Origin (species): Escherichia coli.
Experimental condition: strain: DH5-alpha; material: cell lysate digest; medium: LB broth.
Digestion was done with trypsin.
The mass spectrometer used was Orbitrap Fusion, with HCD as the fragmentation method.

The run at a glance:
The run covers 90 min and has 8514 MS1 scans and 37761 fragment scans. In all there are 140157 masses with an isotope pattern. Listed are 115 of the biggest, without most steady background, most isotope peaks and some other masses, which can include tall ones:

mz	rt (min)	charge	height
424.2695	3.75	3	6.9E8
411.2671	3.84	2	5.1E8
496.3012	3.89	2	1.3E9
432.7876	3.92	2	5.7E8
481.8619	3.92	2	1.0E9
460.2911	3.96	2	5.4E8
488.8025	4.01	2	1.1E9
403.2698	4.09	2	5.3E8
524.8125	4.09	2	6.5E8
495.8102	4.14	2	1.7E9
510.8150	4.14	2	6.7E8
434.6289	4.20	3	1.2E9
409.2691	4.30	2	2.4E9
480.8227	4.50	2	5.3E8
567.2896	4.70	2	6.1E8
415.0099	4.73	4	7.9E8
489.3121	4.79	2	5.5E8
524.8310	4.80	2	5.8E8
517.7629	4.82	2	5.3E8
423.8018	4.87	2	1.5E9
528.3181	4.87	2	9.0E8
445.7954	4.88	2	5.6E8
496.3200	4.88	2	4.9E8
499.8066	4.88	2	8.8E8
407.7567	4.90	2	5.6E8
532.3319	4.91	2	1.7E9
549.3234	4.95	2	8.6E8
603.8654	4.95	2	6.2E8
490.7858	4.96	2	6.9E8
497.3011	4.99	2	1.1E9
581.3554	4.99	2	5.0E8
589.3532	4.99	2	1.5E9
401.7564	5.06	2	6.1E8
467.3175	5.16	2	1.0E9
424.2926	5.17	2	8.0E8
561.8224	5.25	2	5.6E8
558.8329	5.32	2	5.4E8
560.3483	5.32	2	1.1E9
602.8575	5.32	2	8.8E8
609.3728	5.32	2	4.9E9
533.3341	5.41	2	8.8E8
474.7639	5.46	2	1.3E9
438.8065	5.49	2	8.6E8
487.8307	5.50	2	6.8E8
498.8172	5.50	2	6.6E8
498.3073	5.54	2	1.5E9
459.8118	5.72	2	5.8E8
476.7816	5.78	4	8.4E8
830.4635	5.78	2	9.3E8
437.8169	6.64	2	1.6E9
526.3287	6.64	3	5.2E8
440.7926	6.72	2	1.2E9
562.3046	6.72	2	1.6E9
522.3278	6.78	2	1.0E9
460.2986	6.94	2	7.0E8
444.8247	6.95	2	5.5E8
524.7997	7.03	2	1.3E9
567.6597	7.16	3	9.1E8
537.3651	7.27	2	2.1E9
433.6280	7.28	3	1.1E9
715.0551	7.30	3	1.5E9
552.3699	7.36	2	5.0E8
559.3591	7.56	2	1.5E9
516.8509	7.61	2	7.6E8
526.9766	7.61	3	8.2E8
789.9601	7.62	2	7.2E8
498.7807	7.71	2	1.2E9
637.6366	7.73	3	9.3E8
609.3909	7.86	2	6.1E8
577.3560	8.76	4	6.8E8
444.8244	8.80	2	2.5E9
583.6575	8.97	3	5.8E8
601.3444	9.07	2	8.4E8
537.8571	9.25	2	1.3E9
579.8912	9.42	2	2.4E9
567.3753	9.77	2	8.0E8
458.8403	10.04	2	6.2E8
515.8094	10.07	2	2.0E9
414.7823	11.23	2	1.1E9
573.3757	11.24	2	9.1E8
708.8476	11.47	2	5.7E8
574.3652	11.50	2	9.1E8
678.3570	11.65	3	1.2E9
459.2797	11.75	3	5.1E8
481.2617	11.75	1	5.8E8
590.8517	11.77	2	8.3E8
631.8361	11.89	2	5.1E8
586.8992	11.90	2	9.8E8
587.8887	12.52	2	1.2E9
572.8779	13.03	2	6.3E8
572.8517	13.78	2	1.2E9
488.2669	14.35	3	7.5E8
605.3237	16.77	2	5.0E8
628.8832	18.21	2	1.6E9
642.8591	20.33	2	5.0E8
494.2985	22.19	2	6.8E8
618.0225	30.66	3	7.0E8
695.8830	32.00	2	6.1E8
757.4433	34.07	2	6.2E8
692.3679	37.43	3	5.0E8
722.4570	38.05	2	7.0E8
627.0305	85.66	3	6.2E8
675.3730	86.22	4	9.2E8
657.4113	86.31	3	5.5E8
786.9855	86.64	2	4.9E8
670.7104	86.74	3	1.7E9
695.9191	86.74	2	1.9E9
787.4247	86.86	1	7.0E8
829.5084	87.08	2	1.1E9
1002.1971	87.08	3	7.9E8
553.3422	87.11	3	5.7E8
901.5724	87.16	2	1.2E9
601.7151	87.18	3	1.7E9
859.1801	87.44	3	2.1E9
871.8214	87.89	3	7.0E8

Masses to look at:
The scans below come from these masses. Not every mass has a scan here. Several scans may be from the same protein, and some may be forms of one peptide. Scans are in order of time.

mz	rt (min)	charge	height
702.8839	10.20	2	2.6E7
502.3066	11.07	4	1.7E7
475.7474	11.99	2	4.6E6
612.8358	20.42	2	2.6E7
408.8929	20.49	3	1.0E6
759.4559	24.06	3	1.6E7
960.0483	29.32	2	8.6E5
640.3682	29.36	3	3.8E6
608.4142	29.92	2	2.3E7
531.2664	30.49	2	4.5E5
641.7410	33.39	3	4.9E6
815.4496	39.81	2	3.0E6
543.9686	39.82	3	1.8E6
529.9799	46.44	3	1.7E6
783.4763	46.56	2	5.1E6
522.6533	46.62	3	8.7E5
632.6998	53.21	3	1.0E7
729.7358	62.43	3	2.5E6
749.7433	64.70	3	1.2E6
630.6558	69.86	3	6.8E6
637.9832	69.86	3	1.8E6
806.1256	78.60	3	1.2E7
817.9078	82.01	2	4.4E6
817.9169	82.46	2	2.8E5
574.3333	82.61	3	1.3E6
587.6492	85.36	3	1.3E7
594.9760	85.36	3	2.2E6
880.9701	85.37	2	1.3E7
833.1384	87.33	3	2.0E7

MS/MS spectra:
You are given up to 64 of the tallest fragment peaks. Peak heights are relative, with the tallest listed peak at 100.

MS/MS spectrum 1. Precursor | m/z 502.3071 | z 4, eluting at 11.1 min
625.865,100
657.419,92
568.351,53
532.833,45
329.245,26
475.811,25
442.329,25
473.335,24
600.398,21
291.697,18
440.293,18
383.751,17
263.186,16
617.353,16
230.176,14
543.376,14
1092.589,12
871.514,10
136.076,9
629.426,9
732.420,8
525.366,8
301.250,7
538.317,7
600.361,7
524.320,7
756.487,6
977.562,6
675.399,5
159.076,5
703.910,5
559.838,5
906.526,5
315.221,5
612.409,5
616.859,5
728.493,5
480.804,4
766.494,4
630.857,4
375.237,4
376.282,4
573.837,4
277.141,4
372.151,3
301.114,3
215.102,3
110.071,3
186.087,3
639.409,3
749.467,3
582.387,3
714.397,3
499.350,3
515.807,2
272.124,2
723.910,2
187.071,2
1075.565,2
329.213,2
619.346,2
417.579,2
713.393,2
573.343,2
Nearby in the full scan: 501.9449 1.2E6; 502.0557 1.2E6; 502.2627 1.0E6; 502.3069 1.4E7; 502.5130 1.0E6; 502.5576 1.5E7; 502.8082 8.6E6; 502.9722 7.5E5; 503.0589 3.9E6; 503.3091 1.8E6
Peak assignments:
* 376.282 = y1 +K[TMT6plex]
* 473.335 = y2 +P
* 629.426 = y3 +R
* 315.221 = y3^2
* 766.494 = y4 +H
* 383.751 = y4^2
* 440.293 = y5^2 +L
* 475.811 = y6^2 +A
* 532.833 = y7^2 +N
* 568.351 = y8^2 +A
* 625.865 = y9^2 +D
* 417.579 = y9^3
* 675.399 = y10^2 +V
* 703.910 = y11^2 +G
* 732.420 = y12^2 +G
* 329.245 = b1 +[TMT6plex]-V
* 442.329 = b2 +L
* 543.376 = b3 +T
* 600.398 = b4 +G
* 657.419 = b5 +G
* 756.487 = b6 +V
* 871.514 = b7 +D
* 612.409 = y3-NH3
* 749.467 = y4-NH3
* 375.237 = y4-NH3^2
* 524.320 = y7-NH3^2
* 559.838 = y8-NH3^2
* 616.859 = y9-H2O^2
* 617.353 = y9-NH3^2
* 723.910 = y12-NH3^2
* 525.366 = b3-H2O
* 582.387 = b4-H2O
* 639.409 = b5-H2O
* 301.250 = a1
* 728.493 = a6
* 159.076 = internal-TG
* 186.087 = internal-AN
* 187.071 = internal-DA
* 215.102 = internal-VD
* 272.124 = internal-GVD
* 301.114 = internal-DAN
* 372.151 = internal-DANA
* 110.071 = immonium H
Putative peptide: [TMT6plex]-VLTGGVDANALHRPK[TMT6plex]
Confidence in the match: 99%

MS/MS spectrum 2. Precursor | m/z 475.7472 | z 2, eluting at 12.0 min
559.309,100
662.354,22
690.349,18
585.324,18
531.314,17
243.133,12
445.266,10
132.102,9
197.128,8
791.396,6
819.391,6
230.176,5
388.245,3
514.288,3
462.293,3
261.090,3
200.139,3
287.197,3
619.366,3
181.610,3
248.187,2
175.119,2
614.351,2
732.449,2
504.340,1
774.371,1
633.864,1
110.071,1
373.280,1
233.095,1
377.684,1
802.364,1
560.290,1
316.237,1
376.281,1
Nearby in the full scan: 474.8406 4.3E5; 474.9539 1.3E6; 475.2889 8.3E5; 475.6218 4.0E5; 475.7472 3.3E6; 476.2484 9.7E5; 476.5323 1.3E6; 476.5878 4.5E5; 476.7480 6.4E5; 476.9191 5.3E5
Peak assignments:
* 132.102 = y1 +L
* 287.197 = b1 +[TMT6plex]-G
* 388.245 = b2 +T
* 445.266 = b3 +G
* 559.309 = b4 +N
* 690.349 = b5 +M
* 819.391 = b6 +E
* 243.133 = y2-H2O
* 802.364 = b6-NH3
* 531.314 = a4
* 662.354 = a5
* 791.396 = a6
Putative peptide: [TMT6plex]-GTGNMEL
Confidence in the match: 98%

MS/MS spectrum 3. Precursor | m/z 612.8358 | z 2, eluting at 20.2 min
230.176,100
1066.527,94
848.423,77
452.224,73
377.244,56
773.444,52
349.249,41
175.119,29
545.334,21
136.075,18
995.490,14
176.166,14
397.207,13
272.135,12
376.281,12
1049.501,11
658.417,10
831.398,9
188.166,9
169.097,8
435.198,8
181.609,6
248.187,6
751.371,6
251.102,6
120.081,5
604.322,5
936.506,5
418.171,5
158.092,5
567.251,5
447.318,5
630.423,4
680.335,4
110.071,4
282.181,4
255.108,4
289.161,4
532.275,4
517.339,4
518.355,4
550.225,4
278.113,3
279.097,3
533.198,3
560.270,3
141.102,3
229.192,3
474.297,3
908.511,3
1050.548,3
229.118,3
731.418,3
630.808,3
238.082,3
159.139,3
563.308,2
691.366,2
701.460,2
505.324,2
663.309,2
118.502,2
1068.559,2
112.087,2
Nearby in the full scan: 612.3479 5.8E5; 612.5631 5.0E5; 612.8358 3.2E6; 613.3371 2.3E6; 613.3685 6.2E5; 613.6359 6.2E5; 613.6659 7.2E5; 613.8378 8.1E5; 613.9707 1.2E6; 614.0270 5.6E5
Peak assignments:
* 175.119 = y1 +R
* 289.161 = y2 +N
* 452.224 = y3 +Y
* 567.251 = y4 +D
* 680.335 = y5 +I
* 751.371 = y6 +A
* 848.423 = y7 +P
* 377.244 = b1 +[TMT6plex]-F
* 474.297 = b2 +P
* 545.334 = b3 +A
* 658.417 = b4 +I
* 773.444 = b5 +D
* 936.506 = b6 +Y
* 1050.548 = b7 +N
* 158.092 = y1-NH3
* 272.135 = y2-NH3
* 435.198 = y3-NH3
* 550.225 = y4-NH3
* 663.309 = y5-NH3
* 831.398 = y7-NH3
* 349.249 = a1
* 517.339 = a3
* 908.511 = a6
* 604.322 = precursor-NH3^2
* 141.102 = internal-PA-CO
* 169.097 = internal-PA
* 229.118 = internal-ID
* 251.102 = internal-DY-CO
* 278.113 = internal-YN
* 279.097 = internal-DY
* 282.181 = internal-PAI
* 397.207 = internal-PAID
* 560.270 = internal-PAIDY
* 112.087 = immonium R-NH3
* 120.081 = immonium F
* 136.075 = immonium Y
Putative peptide: [TMT6plex]-FPAIDYNR
Confidence in the match: 99%

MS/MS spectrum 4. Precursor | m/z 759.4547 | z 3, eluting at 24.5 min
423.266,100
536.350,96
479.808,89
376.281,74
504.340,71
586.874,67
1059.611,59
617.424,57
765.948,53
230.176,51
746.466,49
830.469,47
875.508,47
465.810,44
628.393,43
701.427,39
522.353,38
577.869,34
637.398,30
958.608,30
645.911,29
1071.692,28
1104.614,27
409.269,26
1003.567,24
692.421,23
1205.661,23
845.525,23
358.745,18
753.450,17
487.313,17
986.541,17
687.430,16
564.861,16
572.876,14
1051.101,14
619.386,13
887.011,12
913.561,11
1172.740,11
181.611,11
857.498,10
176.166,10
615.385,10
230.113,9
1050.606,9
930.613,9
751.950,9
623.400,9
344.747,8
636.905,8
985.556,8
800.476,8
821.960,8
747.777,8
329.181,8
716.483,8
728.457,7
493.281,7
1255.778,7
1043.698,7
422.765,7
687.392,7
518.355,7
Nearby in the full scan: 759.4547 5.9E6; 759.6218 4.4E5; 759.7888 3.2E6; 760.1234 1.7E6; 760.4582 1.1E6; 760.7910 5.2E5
Peak assignments:
* 376.281 = y1 +K[TMT6plex]
* 504.340 = y2 +Q
* 617.424 = y3 +L
* 746.466 = y4 +E
* 875.508 = y5 +E
* 1003.567 = y6 +Q
* 1104.614 = y7 +T
* 1205.661 = y8 +T
* 716.483 = b2 +[TMT6plex]-K[TMT6plex]E
* 358.745 = b2^2
* 845.525 = b3 +E
* 423.266 = b3^2
* 958.608 = b4 +L
* 479.808 = b4^2
* 1071.692 = b5 +L
* 536.350 = b5^2
* 1172.740 = b6 +T
* 586.874 = b6^2
* 637.398 = b7^2 +T
* 701.427 = b8^2 +Q
* 765.948 = b9^2 +E
* 830.469 = b10^2 +E
* 887.011 = b11^2 +L
* 487.313 = y2-NH3
* 728.457 = y4-H2O
* 857.498 = y5-H2O
* 985.556 = y6-H2O
* 986.541 = y6-NH3
* 493.281 = y6-H2O^2
* 577.869 = b6-H2O^2
* 1255.778 = b7-H2O
* 628.393 = b7-H2O^2
* 692.421 = b8-H2O^2
* 821.960 = b10-NH3^2
* 930.613 = a4
* 1043.698 = a5
* 753.450 = precursor-H2O^3
Putative peptide: [TMT6plex]-K[TMT6plex]EELLTTQEELQK[TMT6plex]
Confidence in the match: 99%

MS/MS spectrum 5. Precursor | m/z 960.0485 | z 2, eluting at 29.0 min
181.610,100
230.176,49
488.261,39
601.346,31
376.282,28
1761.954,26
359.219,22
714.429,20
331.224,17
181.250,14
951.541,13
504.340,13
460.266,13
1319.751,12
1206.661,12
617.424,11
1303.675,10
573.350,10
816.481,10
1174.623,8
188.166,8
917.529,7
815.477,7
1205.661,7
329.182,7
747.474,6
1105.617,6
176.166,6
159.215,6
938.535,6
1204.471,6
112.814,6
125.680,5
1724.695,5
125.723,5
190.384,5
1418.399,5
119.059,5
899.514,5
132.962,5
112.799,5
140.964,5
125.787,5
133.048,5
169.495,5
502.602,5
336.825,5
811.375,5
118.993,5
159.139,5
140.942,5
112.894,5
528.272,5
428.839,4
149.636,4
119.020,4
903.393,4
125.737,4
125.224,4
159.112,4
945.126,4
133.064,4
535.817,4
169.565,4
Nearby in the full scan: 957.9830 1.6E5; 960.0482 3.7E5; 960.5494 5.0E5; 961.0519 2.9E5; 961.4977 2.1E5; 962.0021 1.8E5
Compared with scan 4, the neutral mass is about 357.26 Da lighter. Recurring here: scan 4's y1, y2, y3 and y8. Shifted by that mass: that scan's b2 to 359.219 (b1 here), b3 to 488.261 (b2 here), b4 to 601.346 (b3 here), b5 to 714.429 (b4 here), b6 to 815.477 (b5 here).
Peak assignments:
* 376.282 = y1 +K[TMT6plex]
* 504.340 = y2 +Q
* 617.424 = y3 +L
* 1205.661 = y8
* 359.219 = b1 +[TMT6plex]-E
* 488.261 = b2 +E
* 601.346 = b3 +L
* 714.429 = b4 +L
* 815.477 = b5 +T
* 331.224 = a1
* 460.266 = a2
* 573.350 = a3
* 951.541 = precursor-NH3^2
Putative peptide: [TMT6plex]-EELLTTQEELQK[TMT6plex]
Confidence in the match: 99%

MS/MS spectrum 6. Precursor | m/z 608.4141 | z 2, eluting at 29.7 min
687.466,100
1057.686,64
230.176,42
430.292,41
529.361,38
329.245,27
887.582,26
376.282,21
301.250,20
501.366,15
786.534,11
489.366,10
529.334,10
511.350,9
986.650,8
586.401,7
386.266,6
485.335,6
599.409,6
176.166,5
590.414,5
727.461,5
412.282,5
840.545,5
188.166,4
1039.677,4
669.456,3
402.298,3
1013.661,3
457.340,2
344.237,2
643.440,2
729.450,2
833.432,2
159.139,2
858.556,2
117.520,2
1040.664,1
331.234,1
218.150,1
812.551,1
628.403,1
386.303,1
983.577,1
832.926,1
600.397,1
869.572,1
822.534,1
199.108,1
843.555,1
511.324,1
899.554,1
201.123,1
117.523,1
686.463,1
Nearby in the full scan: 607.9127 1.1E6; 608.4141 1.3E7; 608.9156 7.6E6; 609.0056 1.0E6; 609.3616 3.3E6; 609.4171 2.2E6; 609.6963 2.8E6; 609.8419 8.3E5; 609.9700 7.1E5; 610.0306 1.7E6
Peak assignments:
* 376.282 = y1 +K[TMT6plex]
* 489.366 = y2 +L
* 590.414 = y3 +T
* 687.466 = y4 +P
* 344.237 = y4^2
* 786.534 = y5 +V
* 887.582 = y6 +T
* 329.245 = b1 +[TMT6plex]-V
* 430.292 = b2 +T
* 529.361 = b3 +V
* 727.461 = b5 +PT
* 840.545 = b6 +L
* 669.456 = y4-H2O
* 869.572 = y6-H2O
* 412.282 = b2-H2O
* 511.350 = b3-H2O
* 822.534 = b6-H2O
* 301.250 = a1
* 402.298 = a2
* 501.366 = a3
* 812.551 = a6
* 599.409 = precursor-H2O^2
* 199.108 = internal-PT
* 201.123 = internal-TV
Putative peptide: [TMT6plex]-VTVPTLK[TMT6plex]
Confidence in the match: 99%

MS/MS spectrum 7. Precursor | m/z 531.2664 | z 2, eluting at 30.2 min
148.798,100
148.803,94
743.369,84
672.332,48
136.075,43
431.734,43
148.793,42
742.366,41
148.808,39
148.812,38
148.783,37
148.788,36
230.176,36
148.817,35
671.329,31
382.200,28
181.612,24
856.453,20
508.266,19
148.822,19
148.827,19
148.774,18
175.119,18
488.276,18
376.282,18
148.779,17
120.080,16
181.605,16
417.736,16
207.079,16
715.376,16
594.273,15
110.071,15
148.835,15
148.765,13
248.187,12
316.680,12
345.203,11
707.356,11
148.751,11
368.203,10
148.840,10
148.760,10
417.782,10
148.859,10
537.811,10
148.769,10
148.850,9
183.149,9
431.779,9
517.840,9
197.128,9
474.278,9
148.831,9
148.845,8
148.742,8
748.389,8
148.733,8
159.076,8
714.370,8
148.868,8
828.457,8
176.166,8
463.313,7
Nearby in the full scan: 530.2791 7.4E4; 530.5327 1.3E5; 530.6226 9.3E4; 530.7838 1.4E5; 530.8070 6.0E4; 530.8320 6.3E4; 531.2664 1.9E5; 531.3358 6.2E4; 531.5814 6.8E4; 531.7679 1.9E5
Peak assignments:
* 207.079 = y2 +MG
* 345.203 = b1 +[TMT6plex]-D
* 508.266 = b2 +Y
* 671.329 = b3 +Y
* 742.366 = b4 +A
* 714.370 = a4
* 136.075 = immonium Y
Putative peptide: [TMT6plex]-DYYAIMG
Confidence in the match: 40%
Not ruled out: anything else [60%]

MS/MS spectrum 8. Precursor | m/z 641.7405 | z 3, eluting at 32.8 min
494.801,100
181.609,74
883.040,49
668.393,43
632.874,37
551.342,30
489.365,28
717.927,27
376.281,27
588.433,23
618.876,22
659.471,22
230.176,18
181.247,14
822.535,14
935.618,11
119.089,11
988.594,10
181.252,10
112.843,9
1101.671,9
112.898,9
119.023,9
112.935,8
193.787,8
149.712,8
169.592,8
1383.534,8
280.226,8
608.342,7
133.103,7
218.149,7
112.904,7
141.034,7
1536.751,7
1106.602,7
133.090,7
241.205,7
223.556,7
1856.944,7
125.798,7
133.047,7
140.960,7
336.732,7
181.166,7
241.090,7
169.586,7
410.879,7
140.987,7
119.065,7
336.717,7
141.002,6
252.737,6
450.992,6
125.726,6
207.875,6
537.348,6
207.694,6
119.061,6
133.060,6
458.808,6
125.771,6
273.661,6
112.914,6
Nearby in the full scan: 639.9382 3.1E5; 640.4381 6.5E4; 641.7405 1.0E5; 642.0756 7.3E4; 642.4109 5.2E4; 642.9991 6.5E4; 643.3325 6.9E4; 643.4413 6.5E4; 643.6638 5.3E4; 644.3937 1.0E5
Peak assignments:
* 376.281 = y1 +K[TMT6plex]
* 489.365 = y2 +L
* 588.433 = y3 +V
* 659.471 = y4 +A
* 822.535 = y5 +Y
* 935.618 = y6 +L
* 988.594 = b5
* 494.801 = b5^2
* 1101.671 = b6 +L
* 551.342 = b6^2
* 632.874 = b7^2 +Y
* 668.393 = b8^2 +A
* 717.927 = b9^2 +V
Putative peptide: [TMT6plex]-K[TMT6plex]QTGDLYAVLK[TMT6plex]
Confidence in the match: 99%

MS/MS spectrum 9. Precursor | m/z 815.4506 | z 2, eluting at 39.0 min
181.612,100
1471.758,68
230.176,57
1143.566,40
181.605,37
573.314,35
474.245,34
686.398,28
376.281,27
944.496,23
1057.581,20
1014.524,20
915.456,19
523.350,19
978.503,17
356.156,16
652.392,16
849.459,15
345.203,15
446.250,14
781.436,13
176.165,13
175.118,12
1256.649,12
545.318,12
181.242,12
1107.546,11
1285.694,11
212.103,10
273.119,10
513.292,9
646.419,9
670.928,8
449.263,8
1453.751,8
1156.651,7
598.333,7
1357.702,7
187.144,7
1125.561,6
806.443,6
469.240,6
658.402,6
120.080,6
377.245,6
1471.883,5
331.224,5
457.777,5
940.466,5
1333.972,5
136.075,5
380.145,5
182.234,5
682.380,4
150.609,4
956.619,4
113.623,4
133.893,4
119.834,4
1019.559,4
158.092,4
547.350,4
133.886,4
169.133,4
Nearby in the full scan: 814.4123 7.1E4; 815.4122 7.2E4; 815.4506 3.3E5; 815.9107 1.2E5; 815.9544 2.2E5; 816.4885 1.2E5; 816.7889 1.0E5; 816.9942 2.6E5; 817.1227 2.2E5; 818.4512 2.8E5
Peak assignments:
* 376.281 = y1 +K[TMT6plex]
* 523.350 = y2 +F
* 652.392 = y3 +E
* 781.436 = y4 +E
* 944.496 = y5 +Y
* 1057.581 = y6 +I
* 1156.651 = y7 +V
* 1285.694 = y8 +E
* 345.203 = b1 +[TMT6plex]-D
* 474.245 = b2 +E
* 573.314 = b3 +V
* 686.398 = b4 +I
* 849.459 = b5 +Y
* 978.503 = b6 +E
* 1107.546 = b7 +E
* 446.250 = a2
* 545.318 = a3
* 658.402 = a4
* 806.443 = precursor-H2O^2
* 120.080 = immonium F
* 136.075 = immonium Y
Putative peptide: [TMT6plex]-DEVIYEEFK[TMT6plex]
Confidence in the match: 99%

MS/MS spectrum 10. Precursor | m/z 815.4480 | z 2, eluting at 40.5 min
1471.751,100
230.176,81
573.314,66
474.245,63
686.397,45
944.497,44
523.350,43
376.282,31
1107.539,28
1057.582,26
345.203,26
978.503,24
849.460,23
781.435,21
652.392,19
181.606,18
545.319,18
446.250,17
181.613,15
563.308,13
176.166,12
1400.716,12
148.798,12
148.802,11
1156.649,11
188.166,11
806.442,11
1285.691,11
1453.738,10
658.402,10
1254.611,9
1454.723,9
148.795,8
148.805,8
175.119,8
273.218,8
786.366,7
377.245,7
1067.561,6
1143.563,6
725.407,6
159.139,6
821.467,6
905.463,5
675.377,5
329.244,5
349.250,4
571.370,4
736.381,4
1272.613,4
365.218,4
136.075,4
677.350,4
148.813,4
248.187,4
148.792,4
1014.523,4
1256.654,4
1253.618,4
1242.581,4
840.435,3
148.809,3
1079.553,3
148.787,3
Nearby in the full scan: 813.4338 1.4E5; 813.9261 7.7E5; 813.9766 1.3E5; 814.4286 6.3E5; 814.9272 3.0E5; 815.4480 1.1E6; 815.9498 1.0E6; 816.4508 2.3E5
The same precursor as scan 9, but 2 min later. The peaks in common include that scan's y1, y2, y3, y4, y5, y6, y7 and y8.
Peak assignments:
* 376.282 = y1 +K[TMT6plex]
* 523.350 = y2 +F
* 652.392 = y3 +E
* 781.435 = y4 +E
* 944.497 = y5 +Y
* 1057.582 = y6 +I
* 1156.649 = y7 +V
* 1285.691 = y8 +E
* 345.203 = b1 +[TMT6plex]-D
* 474.245 = b2 +E
* 573.314 = b3 +V
* 686.397 = b4 +I
* 849.460 = b5 +Y
* 978.503 = b6 +E
* 1107.539 = b7 +E
* 1254.611 = b8 +F
* 446.250 = a2
* 545.319 = a3
* 658.402 = a4
* 821.467 = a5
* 1079.553 = a7
* 806.442 = precursor-H2O^2
* 136.075 = immonium Y
Putative peptide: [TMT6plex]-DEVIYEEFK[TMT6plex]
Confidence in the match: 99%

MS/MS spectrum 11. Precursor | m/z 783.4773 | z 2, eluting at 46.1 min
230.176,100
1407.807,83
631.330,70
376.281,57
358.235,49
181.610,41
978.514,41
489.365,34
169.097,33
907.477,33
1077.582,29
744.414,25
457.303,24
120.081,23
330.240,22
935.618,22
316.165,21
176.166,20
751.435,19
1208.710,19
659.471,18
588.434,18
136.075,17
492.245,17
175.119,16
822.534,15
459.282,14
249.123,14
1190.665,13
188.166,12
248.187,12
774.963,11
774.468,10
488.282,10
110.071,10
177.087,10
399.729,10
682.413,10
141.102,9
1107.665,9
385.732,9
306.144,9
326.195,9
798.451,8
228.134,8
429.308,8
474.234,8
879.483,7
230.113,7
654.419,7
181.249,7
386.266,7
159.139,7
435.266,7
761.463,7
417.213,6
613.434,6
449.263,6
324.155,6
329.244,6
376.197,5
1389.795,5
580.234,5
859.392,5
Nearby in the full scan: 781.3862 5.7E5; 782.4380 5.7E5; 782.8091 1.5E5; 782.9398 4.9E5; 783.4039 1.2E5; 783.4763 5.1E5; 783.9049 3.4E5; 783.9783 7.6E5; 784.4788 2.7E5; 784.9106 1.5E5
Against scan 8, the neutral mass is about 357.26 Da lighter. The peaks in common include that scan's y1, y2, y3, y4, y5 and y6. Moved by the same mass: that scan's b5 to 631.330 (b4 here), b6 to 744.414 (b5 here).
Peak assignments:
* 376.281 = y1 +K[TMT6plex]
* 489.365 = y2 +L
* 588.434 = y3 +V
* 659.471 = y4 +A
* 822.534 = y5 +Y
* 935.618 = y6 +L
* 1107.665 = y8 +GD
* 1208.710 = y9 +T
* 358.235 = b1 +[TMT6plex]-Q
* 459.282 = b2 +T
* 631.330 = b4 +GD
* 744.414 = b5 +L
* 907.477 = b6 +Y
* 978.514 = b7 +A
* 1077.582 = b8 +V
* 1190.665 = b9 +L
* 330.240 = a1
* 879.483 = a6
* 774.468 = precursor-H2O^2
* 774.963 = precursor-NH3^2
* 136.075 = immonium Y
Putative peptide: [TMT6plex]-QTGDLYAVLK[TMT6plex]
Confidence in the match: 99%

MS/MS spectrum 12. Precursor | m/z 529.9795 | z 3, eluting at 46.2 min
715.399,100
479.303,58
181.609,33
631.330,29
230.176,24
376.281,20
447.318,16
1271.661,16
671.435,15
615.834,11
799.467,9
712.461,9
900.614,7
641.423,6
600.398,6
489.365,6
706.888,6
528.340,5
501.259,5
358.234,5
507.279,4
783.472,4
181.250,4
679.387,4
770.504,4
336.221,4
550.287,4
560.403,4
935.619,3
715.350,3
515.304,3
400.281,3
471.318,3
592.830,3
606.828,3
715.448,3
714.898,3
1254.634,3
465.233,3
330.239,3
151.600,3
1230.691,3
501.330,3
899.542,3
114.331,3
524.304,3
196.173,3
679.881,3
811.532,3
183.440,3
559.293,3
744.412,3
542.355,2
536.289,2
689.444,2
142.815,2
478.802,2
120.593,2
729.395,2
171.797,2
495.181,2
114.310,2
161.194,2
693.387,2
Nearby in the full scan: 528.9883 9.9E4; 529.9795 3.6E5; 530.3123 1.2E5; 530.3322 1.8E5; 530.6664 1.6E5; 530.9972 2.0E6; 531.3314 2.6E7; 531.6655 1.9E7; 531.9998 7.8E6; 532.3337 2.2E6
Peak assignments: -
Putative peptide: unidentified

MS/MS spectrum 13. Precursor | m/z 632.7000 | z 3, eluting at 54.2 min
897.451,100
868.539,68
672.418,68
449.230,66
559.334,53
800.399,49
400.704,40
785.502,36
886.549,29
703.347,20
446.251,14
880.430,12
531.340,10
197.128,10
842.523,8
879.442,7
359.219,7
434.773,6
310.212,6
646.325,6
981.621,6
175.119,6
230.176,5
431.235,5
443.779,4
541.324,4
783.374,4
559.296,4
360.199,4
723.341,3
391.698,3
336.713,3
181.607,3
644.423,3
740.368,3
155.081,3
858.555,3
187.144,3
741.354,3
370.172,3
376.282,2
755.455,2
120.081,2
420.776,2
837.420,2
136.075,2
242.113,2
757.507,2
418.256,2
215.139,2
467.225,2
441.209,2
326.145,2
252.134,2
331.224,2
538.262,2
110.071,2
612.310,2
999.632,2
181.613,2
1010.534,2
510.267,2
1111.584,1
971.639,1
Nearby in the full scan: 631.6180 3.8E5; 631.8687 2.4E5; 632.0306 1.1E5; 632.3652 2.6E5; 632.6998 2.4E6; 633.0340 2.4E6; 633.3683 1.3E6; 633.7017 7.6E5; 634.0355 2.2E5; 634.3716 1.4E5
Peak assignments:
* 175.119 = y1 +R
* 360.199 = y3 +GQ
* 431.235 = y4 +A
* 559.296 = y5 +Q
* 646.325 = y6 +S
* 703.347 = y7 +G
* 800.399 = y8 +P
* 400.704 = y8^2
* 897.451 = y9 +P
* 449.230 = y9^2
* 1010.534 = y10 +I
* 1111.584 = y11 +T
* 672.418 = b4
* 785.502 = b5 +L
* 886.549 = b6 +T
* 999.632 = b7 +I
* 783.374 = y8-NH3
* 391.698 = y8-H2O^2
* 879.442 = y9-H2O
* 880.430 = y9-NH3
* 868.539 = b6-H2O
* 981.621 = b7-H2O
* 858.555 = a6
* 971.639 = a7
* 155.081 = internal-PG
* 187.144 = internal-LT-CO
* 197.128 = internal-LT-H2O
* 215.139 = internal-LT
* 242.113 = internal-PGS
* 252.134 = internal-PPG
* 370.172 = internal-PGSQ
* 441.209 = internal-PGSQA
* 467.225 = internal-PPGSQ
* 538.262 = internal-PPGSQA
Putative peptide: [TMT6plex]-ESILLTIPPGSQAGQR
Confidence in the match: 99%

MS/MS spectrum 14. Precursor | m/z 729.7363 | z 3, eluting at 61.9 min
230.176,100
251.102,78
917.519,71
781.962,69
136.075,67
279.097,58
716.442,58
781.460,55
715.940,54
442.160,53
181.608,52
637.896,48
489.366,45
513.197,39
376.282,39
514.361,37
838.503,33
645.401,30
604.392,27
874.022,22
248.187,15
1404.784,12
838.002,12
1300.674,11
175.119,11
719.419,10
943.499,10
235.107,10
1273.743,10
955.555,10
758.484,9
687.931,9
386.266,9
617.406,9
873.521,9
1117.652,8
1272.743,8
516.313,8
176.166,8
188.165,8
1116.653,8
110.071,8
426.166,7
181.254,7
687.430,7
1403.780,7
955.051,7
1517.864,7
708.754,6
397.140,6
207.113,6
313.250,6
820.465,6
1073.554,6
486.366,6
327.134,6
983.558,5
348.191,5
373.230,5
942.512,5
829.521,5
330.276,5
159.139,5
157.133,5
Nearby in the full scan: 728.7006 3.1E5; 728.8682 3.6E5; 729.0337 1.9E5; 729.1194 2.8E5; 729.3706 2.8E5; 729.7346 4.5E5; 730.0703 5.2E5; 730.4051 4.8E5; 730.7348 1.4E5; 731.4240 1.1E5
Peak assignments:
* 376.282 = y1 +K[TMT6plex]
* 489.366 = y2 +L
* 604.392 = y3 +D
* 719.419 = y4 +D
* 820.465 = y5 +T
* 917.519 = y6 +P
* 637.896 = y7^2 +K[TMT6plex]
* 687.430 = y8^2 +V
* 715.940 = y9^2 +G
* 781.460 = y10^2 +M
* 838.002 = y11^2 +I
* 873.521 = y12^2 +A
* 955.051 = y13^2 +Y
* 279.097 = b2 +DY
* 442.160 = b3 +Y
* 513.197 = b4 +A
* 251.102 = a2
* 207.113 = internal-YA-CO
* 235.107 = internal-YA
* 327.134 = internal-YY
* 514.361 = internal-GVK[TMT6plex]
* 645.401 = internal-MGVK[TMT6plex]
* 136.075 = immonium Y
* 687.931 = y8^2+i
* 716.442 = y9^2+i
* 781.962 = y10^2+i
* 955.555 = y13^2+i
Putative peptide: DYYAIMGVK[TMT6plex]PTDDLK[TMT6plex]
Confidence in the match: 99%

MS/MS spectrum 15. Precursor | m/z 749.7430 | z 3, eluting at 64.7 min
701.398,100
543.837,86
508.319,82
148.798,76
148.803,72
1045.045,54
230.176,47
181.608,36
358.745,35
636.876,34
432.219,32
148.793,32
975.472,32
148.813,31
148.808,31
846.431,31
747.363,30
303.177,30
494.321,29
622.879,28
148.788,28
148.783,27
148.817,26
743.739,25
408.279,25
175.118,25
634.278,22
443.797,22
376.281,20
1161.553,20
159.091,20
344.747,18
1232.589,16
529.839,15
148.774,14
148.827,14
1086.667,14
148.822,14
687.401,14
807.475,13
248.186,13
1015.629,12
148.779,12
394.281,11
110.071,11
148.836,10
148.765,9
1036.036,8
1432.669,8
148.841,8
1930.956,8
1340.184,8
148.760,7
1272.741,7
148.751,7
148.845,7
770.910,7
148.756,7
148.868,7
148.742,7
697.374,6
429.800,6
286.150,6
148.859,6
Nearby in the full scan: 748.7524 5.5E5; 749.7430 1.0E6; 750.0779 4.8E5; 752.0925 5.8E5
Peak assignments:
* 175.118 = y1 +R
* 303.177 = y2 +Q
* 432.219 = y3 +E
* 634.278 = y5 +SD
* 747.363 = y6 +L
* 846.431 = y7 +V
* 975.472 = y8 +E
* 1161.553 = y9 +W
* 1232.589 = y10 +A
* 1432.669 = y12 +AE
* 358.745 = b2^2 +[TMT6plex]-K[TMT6plex]E
* 408.279 = b3^2 +V
* 443.797 = b4^2 +A
* 1015.629 = b5 +E
* 508.319 = b5^2
* 1086.667 = b6 +A
* 543.837 = b6^2
* 1272.741 = b7 +W
* 636.876 = b7^2
* 701.398 = b8^2 +E
* 807.475 = b10^2 +VL
* 286.150 = y2-NH3
* 743.739 = precursor-H2O^3
* 159.091 = immonium W
Putative peptide: [TMT6plex]-K[TMT6plex]EVAEAWEVLSDEQR
Confidence in the match: 99%

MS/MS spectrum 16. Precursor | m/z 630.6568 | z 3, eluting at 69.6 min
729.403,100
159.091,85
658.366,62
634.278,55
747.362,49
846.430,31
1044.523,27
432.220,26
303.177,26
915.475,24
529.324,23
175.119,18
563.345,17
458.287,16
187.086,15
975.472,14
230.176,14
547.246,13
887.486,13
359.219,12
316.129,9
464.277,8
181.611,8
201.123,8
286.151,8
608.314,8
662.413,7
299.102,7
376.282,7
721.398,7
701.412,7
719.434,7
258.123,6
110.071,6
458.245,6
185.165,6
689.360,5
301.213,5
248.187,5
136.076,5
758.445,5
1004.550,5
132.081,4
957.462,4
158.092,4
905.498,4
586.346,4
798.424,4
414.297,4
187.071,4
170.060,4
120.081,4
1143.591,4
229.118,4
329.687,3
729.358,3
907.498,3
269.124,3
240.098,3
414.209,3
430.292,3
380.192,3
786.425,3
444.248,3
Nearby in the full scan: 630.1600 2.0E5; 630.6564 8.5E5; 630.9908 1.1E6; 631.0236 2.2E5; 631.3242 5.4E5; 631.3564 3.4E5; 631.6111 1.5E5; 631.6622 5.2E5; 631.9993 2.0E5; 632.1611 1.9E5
Relative to scan 15, the neutral mass is about 357.26 Da lighter. The peaks in common include that scan's y1, y2, y3, y5, y6, y7 and y8. Moved by the same mass: scan 15's b5 to 658.366 (b4 here), b6 to 729.403 (b5 here), b7 to 915.475 (b6 here).
Peak assignments:
* 175.119 = y1 +R
* 303.177 = y2 +Q
* 432.220 = y3 +E
* 547.246 = y4 +D
* 634.278 = y5 +S
* 747.362 = y6 +L
* 846.430 = y7 +V
* 975.472 = y8 +E
* 658.366 = b4
* 729.403 = b5 +A
* 915.475 = b6 +W
* 1044.523 = b7 +E
* 1143.591 = b8 +V
* 158.092 = y1-NH3
* 286.151 = y2-NH3
* 414.209 = y3-H2O
* 729.358 = y6-H2O
* 957.462 = y8-H2O
* 887.486 = a6
* 201.123 = internal-LS
* 229.118 = internal-EV
* 258.123 = internal-AW
* 316.129 = internal-WE
* 159.091 = immonium W
Putative peptide: [TMT6plex]-EVAEAWEVLSDEQR
Confidence in the match: 99%

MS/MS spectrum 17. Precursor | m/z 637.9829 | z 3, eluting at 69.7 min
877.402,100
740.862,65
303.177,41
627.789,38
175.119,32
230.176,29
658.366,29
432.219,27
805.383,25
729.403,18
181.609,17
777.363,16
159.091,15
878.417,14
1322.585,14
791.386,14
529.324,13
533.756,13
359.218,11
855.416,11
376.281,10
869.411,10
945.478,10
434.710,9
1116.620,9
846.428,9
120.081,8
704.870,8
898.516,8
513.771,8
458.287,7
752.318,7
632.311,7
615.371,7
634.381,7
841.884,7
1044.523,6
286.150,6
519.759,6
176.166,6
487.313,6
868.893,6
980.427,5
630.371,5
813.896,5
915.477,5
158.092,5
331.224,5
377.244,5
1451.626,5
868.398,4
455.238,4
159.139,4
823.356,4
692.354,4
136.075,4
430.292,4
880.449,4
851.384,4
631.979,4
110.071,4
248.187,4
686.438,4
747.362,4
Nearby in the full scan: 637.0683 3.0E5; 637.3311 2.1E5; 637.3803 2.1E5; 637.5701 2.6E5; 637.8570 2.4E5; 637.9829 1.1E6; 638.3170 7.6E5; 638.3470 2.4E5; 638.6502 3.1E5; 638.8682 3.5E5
Peak assignments: -
Putative peptide: no confident match

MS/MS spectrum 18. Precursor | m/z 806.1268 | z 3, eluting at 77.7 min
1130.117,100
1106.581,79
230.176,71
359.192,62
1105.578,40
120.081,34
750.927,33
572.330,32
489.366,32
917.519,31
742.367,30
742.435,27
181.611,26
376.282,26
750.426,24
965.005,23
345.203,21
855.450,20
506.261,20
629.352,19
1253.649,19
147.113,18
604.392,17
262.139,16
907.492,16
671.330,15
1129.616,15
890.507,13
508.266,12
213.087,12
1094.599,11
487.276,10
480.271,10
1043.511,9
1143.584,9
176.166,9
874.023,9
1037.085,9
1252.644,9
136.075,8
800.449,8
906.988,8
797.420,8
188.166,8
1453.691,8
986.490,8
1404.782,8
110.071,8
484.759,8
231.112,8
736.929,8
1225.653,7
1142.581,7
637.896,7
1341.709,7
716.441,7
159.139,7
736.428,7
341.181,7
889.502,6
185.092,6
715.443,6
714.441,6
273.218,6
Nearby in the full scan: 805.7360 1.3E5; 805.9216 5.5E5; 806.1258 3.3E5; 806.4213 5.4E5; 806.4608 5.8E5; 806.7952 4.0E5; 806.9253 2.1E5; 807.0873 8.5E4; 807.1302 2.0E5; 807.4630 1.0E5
Against scan 14, this peptide measures about 229.17 Da heavier. Recurring here: that scan's y1, y2, y3, y6 and y7^2. Shifted by that mass: that scan's b2 to 508.266, b3 to 671.330, b4 to 742.367.
Peak assignments:
* 376.282 = y1 +K[TMT6plex]
* 489.366 = y2 +L
* 604.392 = y3 +D
* 917.519 = y6 +PTD
* 637.896 = y7^2 +K[TMT6plex]
* 345.203 = b1 +[TMT6plex]-D
* 508.266 = b2 +Y
* 671.330 = b3 +Y
* 742.367 = b4 +A
* 855.450 = b5 +I
* 986.490 = b6 +M
* 1043.511 = b7 +G
* 1142.581 = b8 +V
* 750.426 = b9^2 +K[TMT6plex]
* 906.988 = b12^2 +PTD
* 480.271 = a2
* 800.449 = precursor-NH3^3
* 136.075 = immonium Y
* 750.927 = b9^2+i
* 907.492 = b12^2+i
* 1143.584 = b8+i
Putative peptide: [TMT6plex]-DYYAIMGVK[TMT6plex]PTDDLK[TMT6plex]
Confidence in the match: 99%

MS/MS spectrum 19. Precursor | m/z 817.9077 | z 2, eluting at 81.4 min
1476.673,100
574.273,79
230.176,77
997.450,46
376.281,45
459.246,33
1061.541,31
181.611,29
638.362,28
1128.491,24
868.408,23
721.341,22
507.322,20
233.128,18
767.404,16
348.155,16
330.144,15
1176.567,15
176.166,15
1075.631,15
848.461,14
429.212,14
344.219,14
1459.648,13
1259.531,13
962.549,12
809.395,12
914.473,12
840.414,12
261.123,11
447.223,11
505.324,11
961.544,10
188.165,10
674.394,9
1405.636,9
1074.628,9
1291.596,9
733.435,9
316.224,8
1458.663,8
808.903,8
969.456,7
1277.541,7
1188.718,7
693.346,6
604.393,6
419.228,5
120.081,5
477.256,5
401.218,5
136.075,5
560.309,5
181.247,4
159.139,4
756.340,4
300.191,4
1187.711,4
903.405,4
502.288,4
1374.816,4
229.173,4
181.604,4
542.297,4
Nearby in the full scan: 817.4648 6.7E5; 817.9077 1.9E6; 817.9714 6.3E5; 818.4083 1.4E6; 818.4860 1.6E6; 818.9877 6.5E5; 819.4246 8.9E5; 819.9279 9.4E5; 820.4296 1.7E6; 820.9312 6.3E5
Peak assignments:
* 376.281 = y1 +K[TMT6plex]
* 507.322 = y2 +M
* 638.362 = y3 +M
* 767.404 = y4 +E
* 914.473 = y5 +F
* 1061.541 = y6 +F
* 1176.567 = y7 +D
* 1291.596 = y8 +D
* 344.219 = b1 +[TMT6plex]-N
* 459.246 = b2 +D
* 574.273 = b3 +D
* 721.341 = b4 +F
* 868.408 = b5 +F
* 997.450 = b6 +E
* 1128.491 = b7 +M
* 1259.531 = b8 +M
* 316.224 = a1
* 693.346 = a4
* 840.414 = a5
* 969.456 = a6
* 808.903 = precursor-H2O^2
* 809.395 = precursor-NH3^2
* 120.081 = immonium F
Putative peptide: [TMT6plex]-NDDFFEMMK[TMT6plex]
Confidence in the match: 99%

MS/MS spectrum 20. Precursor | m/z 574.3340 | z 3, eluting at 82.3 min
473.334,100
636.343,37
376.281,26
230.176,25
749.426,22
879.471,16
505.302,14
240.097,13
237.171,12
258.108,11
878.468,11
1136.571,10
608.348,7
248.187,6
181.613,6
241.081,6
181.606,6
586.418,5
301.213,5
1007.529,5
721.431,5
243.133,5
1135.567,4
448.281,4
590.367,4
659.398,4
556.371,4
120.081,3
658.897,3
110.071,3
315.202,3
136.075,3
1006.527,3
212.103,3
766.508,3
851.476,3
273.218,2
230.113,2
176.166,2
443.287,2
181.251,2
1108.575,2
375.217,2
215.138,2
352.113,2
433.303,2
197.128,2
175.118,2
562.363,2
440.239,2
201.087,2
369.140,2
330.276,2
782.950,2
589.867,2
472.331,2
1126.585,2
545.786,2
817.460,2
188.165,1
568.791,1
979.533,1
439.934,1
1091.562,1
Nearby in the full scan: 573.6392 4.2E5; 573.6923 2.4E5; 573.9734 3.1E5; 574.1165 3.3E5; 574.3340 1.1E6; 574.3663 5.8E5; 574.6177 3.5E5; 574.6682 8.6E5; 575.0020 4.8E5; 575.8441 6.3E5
Peak assignments:
* 376.281 = y1 +K[TMT6plex]
* 473.334 = y2 +P
* 237.171 = y2^2
* 586.418 = y3 +I
* 301.213 = b1 +[TMT6plex]-A
* 448.281 = b2 +F
* 505.302 = b3 +G
* 636.343 = b4 +M
* 749.426 = b5 +I
* 878.468 = b6 +E
* 1006.527 = b7 +Q
* 1135.567 = b8 +E
* 273.218 = a1
* 608.348 = a4
* 721.431 = a5
* 120.081 = immonium F
Putative peptide: [TMT6plex]-AFGMIEQEIPK[TMT6plex]
Confidence in the match: 99%

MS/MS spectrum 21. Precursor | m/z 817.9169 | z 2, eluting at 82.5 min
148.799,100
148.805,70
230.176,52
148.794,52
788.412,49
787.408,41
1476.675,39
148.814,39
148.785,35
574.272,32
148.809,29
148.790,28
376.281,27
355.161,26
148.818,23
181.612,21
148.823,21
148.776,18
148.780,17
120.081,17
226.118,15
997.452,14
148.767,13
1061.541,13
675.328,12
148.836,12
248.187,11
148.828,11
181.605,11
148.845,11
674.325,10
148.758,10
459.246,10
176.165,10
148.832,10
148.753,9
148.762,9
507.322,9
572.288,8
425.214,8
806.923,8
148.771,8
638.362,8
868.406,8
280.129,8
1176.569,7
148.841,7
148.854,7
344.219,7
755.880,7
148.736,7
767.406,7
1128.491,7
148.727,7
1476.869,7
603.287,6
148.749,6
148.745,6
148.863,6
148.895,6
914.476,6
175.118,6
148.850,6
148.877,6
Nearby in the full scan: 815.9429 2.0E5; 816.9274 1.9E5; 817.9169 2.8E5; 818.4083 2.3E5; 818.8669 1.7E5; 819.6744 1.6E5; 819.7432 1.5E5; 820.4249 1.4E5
The same precursor as scan 19. Recurring here: that scan's b7, y1, y2, y3, y4, y5, y6 and y7.
Peak assignments:
* 376.281 = y1 +K[TMT6plex]
* 507.322 = y2 +M
* 638.362 = y3 +M
* 767.406 = y4 +E
* 914.476 = y5 +F
* 1061.541 = y6 +F
* 1176.569 = y7 +D
* 344.219 = b1 +[TMT6plex]-N
* 459.246 = b2 +D
* 574.272 = b3 +D
* 868.406 = b5 +FF
* 997.452 = b6 +E
* 1128.491 = b7 +M
* 120.081 = immonium F
Putative peptide: [TMT6plex]-NDDFFEMMK[TMT6plex]
Confidence in the match: 90%

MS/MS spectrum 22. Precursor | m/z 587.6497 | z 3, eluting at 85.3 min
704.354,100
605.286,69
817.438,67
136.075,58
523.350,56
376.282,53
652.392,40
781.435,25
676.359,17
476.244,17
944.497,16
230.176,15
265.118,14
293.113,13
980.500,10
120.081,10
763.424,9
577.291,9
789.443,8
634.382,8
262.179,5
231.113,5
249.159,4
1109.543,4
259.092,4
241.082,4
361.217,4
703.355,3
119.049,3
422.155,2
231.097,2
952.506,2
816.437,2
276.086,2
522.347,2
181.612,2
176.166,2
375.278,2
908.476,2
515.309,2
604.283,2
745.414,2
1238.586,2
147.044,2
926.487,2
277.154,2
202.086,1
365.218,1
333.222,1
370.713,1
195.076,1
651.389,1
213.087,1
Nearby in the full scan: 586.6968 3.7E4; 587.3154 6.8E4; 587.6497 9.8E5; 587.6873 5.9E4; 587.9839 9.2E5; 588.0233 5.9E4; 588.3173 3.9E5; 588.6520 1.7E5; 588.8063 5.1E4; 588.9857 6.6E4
Compared with scan 9, this peptide measures about 131.04 Da heavier. The peaks in common include that scan's y1, y2, y3, y4 and y5. Shifted by that mass: scan 9's b1 to 476.244 (b2 here), b2 to 605.286 (b3 here), b3 to 704.354 (b4 here), b4 to 817.438 (b5 here), b5 to 980.500 (b6 here).
Peak assignments:
* 376.282 = y1 +K[TMT6plex]
* 523.350 = y2 +F
* 262.179 = y2^2
* 652.392 = y3 +E
* 781.435 = y4 +E
* 944.497 = y5 +Y
* 361.217 = b1 +[TMT6plex]-M
* 476.244 = b2 +D
* 605.286 = b3 +E
* 704.354 = b4 +V
* 817.438 = b5 +I
* 980.500 = b6 +Y
* 1109.543 = b7 +E
* 1238.586 = b8 +E
* 634.382 = y3-H2O
* 763.424 = y4-H2O
* 926.487 = y5-H2O
* 333.222 = a1
* 577.291 = a3
* 676.359 = a4
* 789.443 = a5
* 952.506 = a6
* 231.097 = internal-EE-CO
* 241.082 = internal-EE-H2O
* 249.159 = internal-IY-CO
* 259.092 = internal-EE
* 265.118 = internal-YE-CO
* 277.154 = internal-IY
* 293.113 = internal-YE
* 120.081 = immonium F
* 136.075 = immonium Y
Putative peptide: [TMT6plex]-MDEVIYEEFK[TMT6plex]
Confidence in the match: 99%

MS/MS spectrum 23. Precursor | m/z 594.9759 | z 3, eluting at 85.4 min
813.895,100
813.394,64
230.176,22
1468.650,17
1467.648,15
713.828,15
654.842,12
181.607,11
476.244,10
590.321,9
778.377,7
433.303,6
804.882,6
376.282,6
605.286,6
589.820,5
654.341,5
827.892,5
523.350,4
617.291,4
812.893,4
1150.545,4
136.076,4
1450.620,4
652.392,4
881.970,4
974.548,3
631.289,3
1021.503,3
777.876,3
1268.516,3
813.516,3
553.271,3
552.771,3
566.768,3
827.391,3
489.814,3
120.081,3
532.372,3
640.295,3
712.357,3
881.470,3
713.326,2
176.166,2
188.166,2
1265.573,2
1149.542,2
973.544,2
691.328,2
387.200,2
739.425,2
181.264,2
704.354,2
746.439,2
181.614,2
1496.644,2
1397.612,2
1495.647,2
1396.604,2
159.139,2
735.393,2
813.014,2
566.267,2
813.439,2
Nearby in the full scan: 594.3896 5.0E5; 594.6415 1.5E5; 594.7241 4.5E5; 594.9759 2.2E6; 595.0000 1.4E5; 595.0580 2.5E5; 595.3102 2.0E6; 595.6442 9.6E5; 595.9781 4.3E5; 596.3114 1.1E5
Peak assignments:
* 376.282 = y1 +K[TMT6plex]
* 523.350 = y2 +F
* 652.392 = y3 +E
* 589.820 = y7^2
* 654.341 = y8^2 +E
* 476.244 = b2 +[TMT6plex]-MD
* 605.286 = b3 +E
* 704.354 = b4 +V
* 120.081 = immonium F
* 136.076 = immonium Y
Putative peptide: [TMT6plex]-MDEVIYEEFK[TMT6plex] with a sodium ion in place of a proton (+21.982 Da) (unlocalised)
Confidence in the match: 40%
Not ruled out: anything else [60%]

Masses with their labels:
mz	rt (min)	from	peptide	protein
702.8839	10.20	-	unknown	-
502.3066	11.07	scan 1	[TMT6plex]-VLTGGVDANALHRPK[TMT6plex]	rho
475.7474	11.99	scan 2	[TMT6plex]-GTGNMEL	rho
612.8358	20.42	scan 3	[TMT6plex]-FPAIDYNR	rho
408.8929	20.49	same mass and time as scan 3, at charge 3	[TMT6plex]-FPAIDYNR	rho
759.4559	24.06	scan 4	[TMT6plex]-K[TMT6plex]EELLTTQEELQK[TMT6plex]	rho
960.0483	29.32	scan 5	[TMT6plex]-EELLTTQEELQK[TMT6plex]	rho
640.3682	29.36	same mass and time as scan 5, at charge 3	[TMT6plex]-EELLTTQEELQK[TMT6plex]	rho
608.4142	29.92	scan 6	[TMT6plex]-VTVPTLK[TMT6plex]	cbpA
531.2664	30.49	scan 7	[TMT6plex]-DYYAIMG (only a guess)	cbpA, if the peptide is right
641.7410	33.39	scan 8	[TMT6plex]-K[TMT6plex]QTGDLYAVLK[TMT6plex]	cbpA
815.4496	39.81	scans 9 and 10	[TMT6plex]-DEVIYEEFK[TMT6plex]	rho
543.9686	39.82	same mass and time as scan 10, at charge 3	[TMT6plex]-DEVIYEEFK[TMT6plex]	rho
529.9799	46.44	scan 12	unknown	-
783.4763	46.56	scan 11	[TMT6plex]-QTGDLYAVLK[TMT6plex]	cbpA
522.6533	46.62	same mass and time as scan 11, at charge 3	[TMT6plex]-QTGDLYAVLK[TMT6plex]	cbpA
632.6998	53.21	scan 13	[TMT6plex]-ESILLTIPPGSQAGQR	cbpA
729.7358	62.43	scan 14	DYYAIMGVK[TMT6plex]PTDDLK[TMT6plex]	cbpA
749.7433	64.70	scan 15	[TMT6plex]-K[TMT6plex]EVAEAWEVLSDEQR	cbpA
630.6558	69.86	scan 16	[TMT6plex]-EVAEAWEVLSDEQR	cbpA
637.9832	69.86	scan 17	unknown	-
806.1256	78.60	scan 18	[TMT6plex]-DYYAIMGVK[TMT6plex]PTDDLK[TMT6plex]	cbpA
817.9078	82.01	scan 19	[TMT6plex]-NDDFFEMMK[TMT6plex]	rho
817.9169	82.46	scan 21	[TMT6plex]-NDDFFEMMK[TMT6plex]	rho
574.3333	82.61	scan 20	[TMT6plex]-AFGMIEQEIPK[TMT6plex]	cbpA
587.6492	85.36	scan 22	[TMT6plex]-MDEVIYEEFK[TMT6plex]	rho
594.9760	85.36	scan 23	[TMT6plex]-MDEVIYEEFK[TMT6plex] and a sodium ion in place of a proton (+21.982 Da), position not fixed by the fragments (only a guess)	rho, if the peptide is right
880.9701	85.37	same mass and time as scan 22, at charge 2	[TMT6plex]-MDEVIYEEFK[TMT6plex]	rho
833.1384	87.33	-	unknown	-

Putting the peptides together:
- Scans 1, 2, 3, 4, 5, 9, 10, 19, 21 and 22: 8 peptides of Transcription termination factor Rho (rho, P0AG32). These scans cover residues 284-298, 327-343, 355-362, 367-379 and 409-417 of its 419 residues. Scan 23 may belong here too.
- Scans 6, 8, 11, 13, 14, 15, 16, 18 and 20: 8 peptides of Curved DNA-binding protein (cbpA, P36659). These scans cover residues 5-19, 47-61, 148-158, 228-250 and 262-272 of its 306 residues. Scan 7 may belong here too.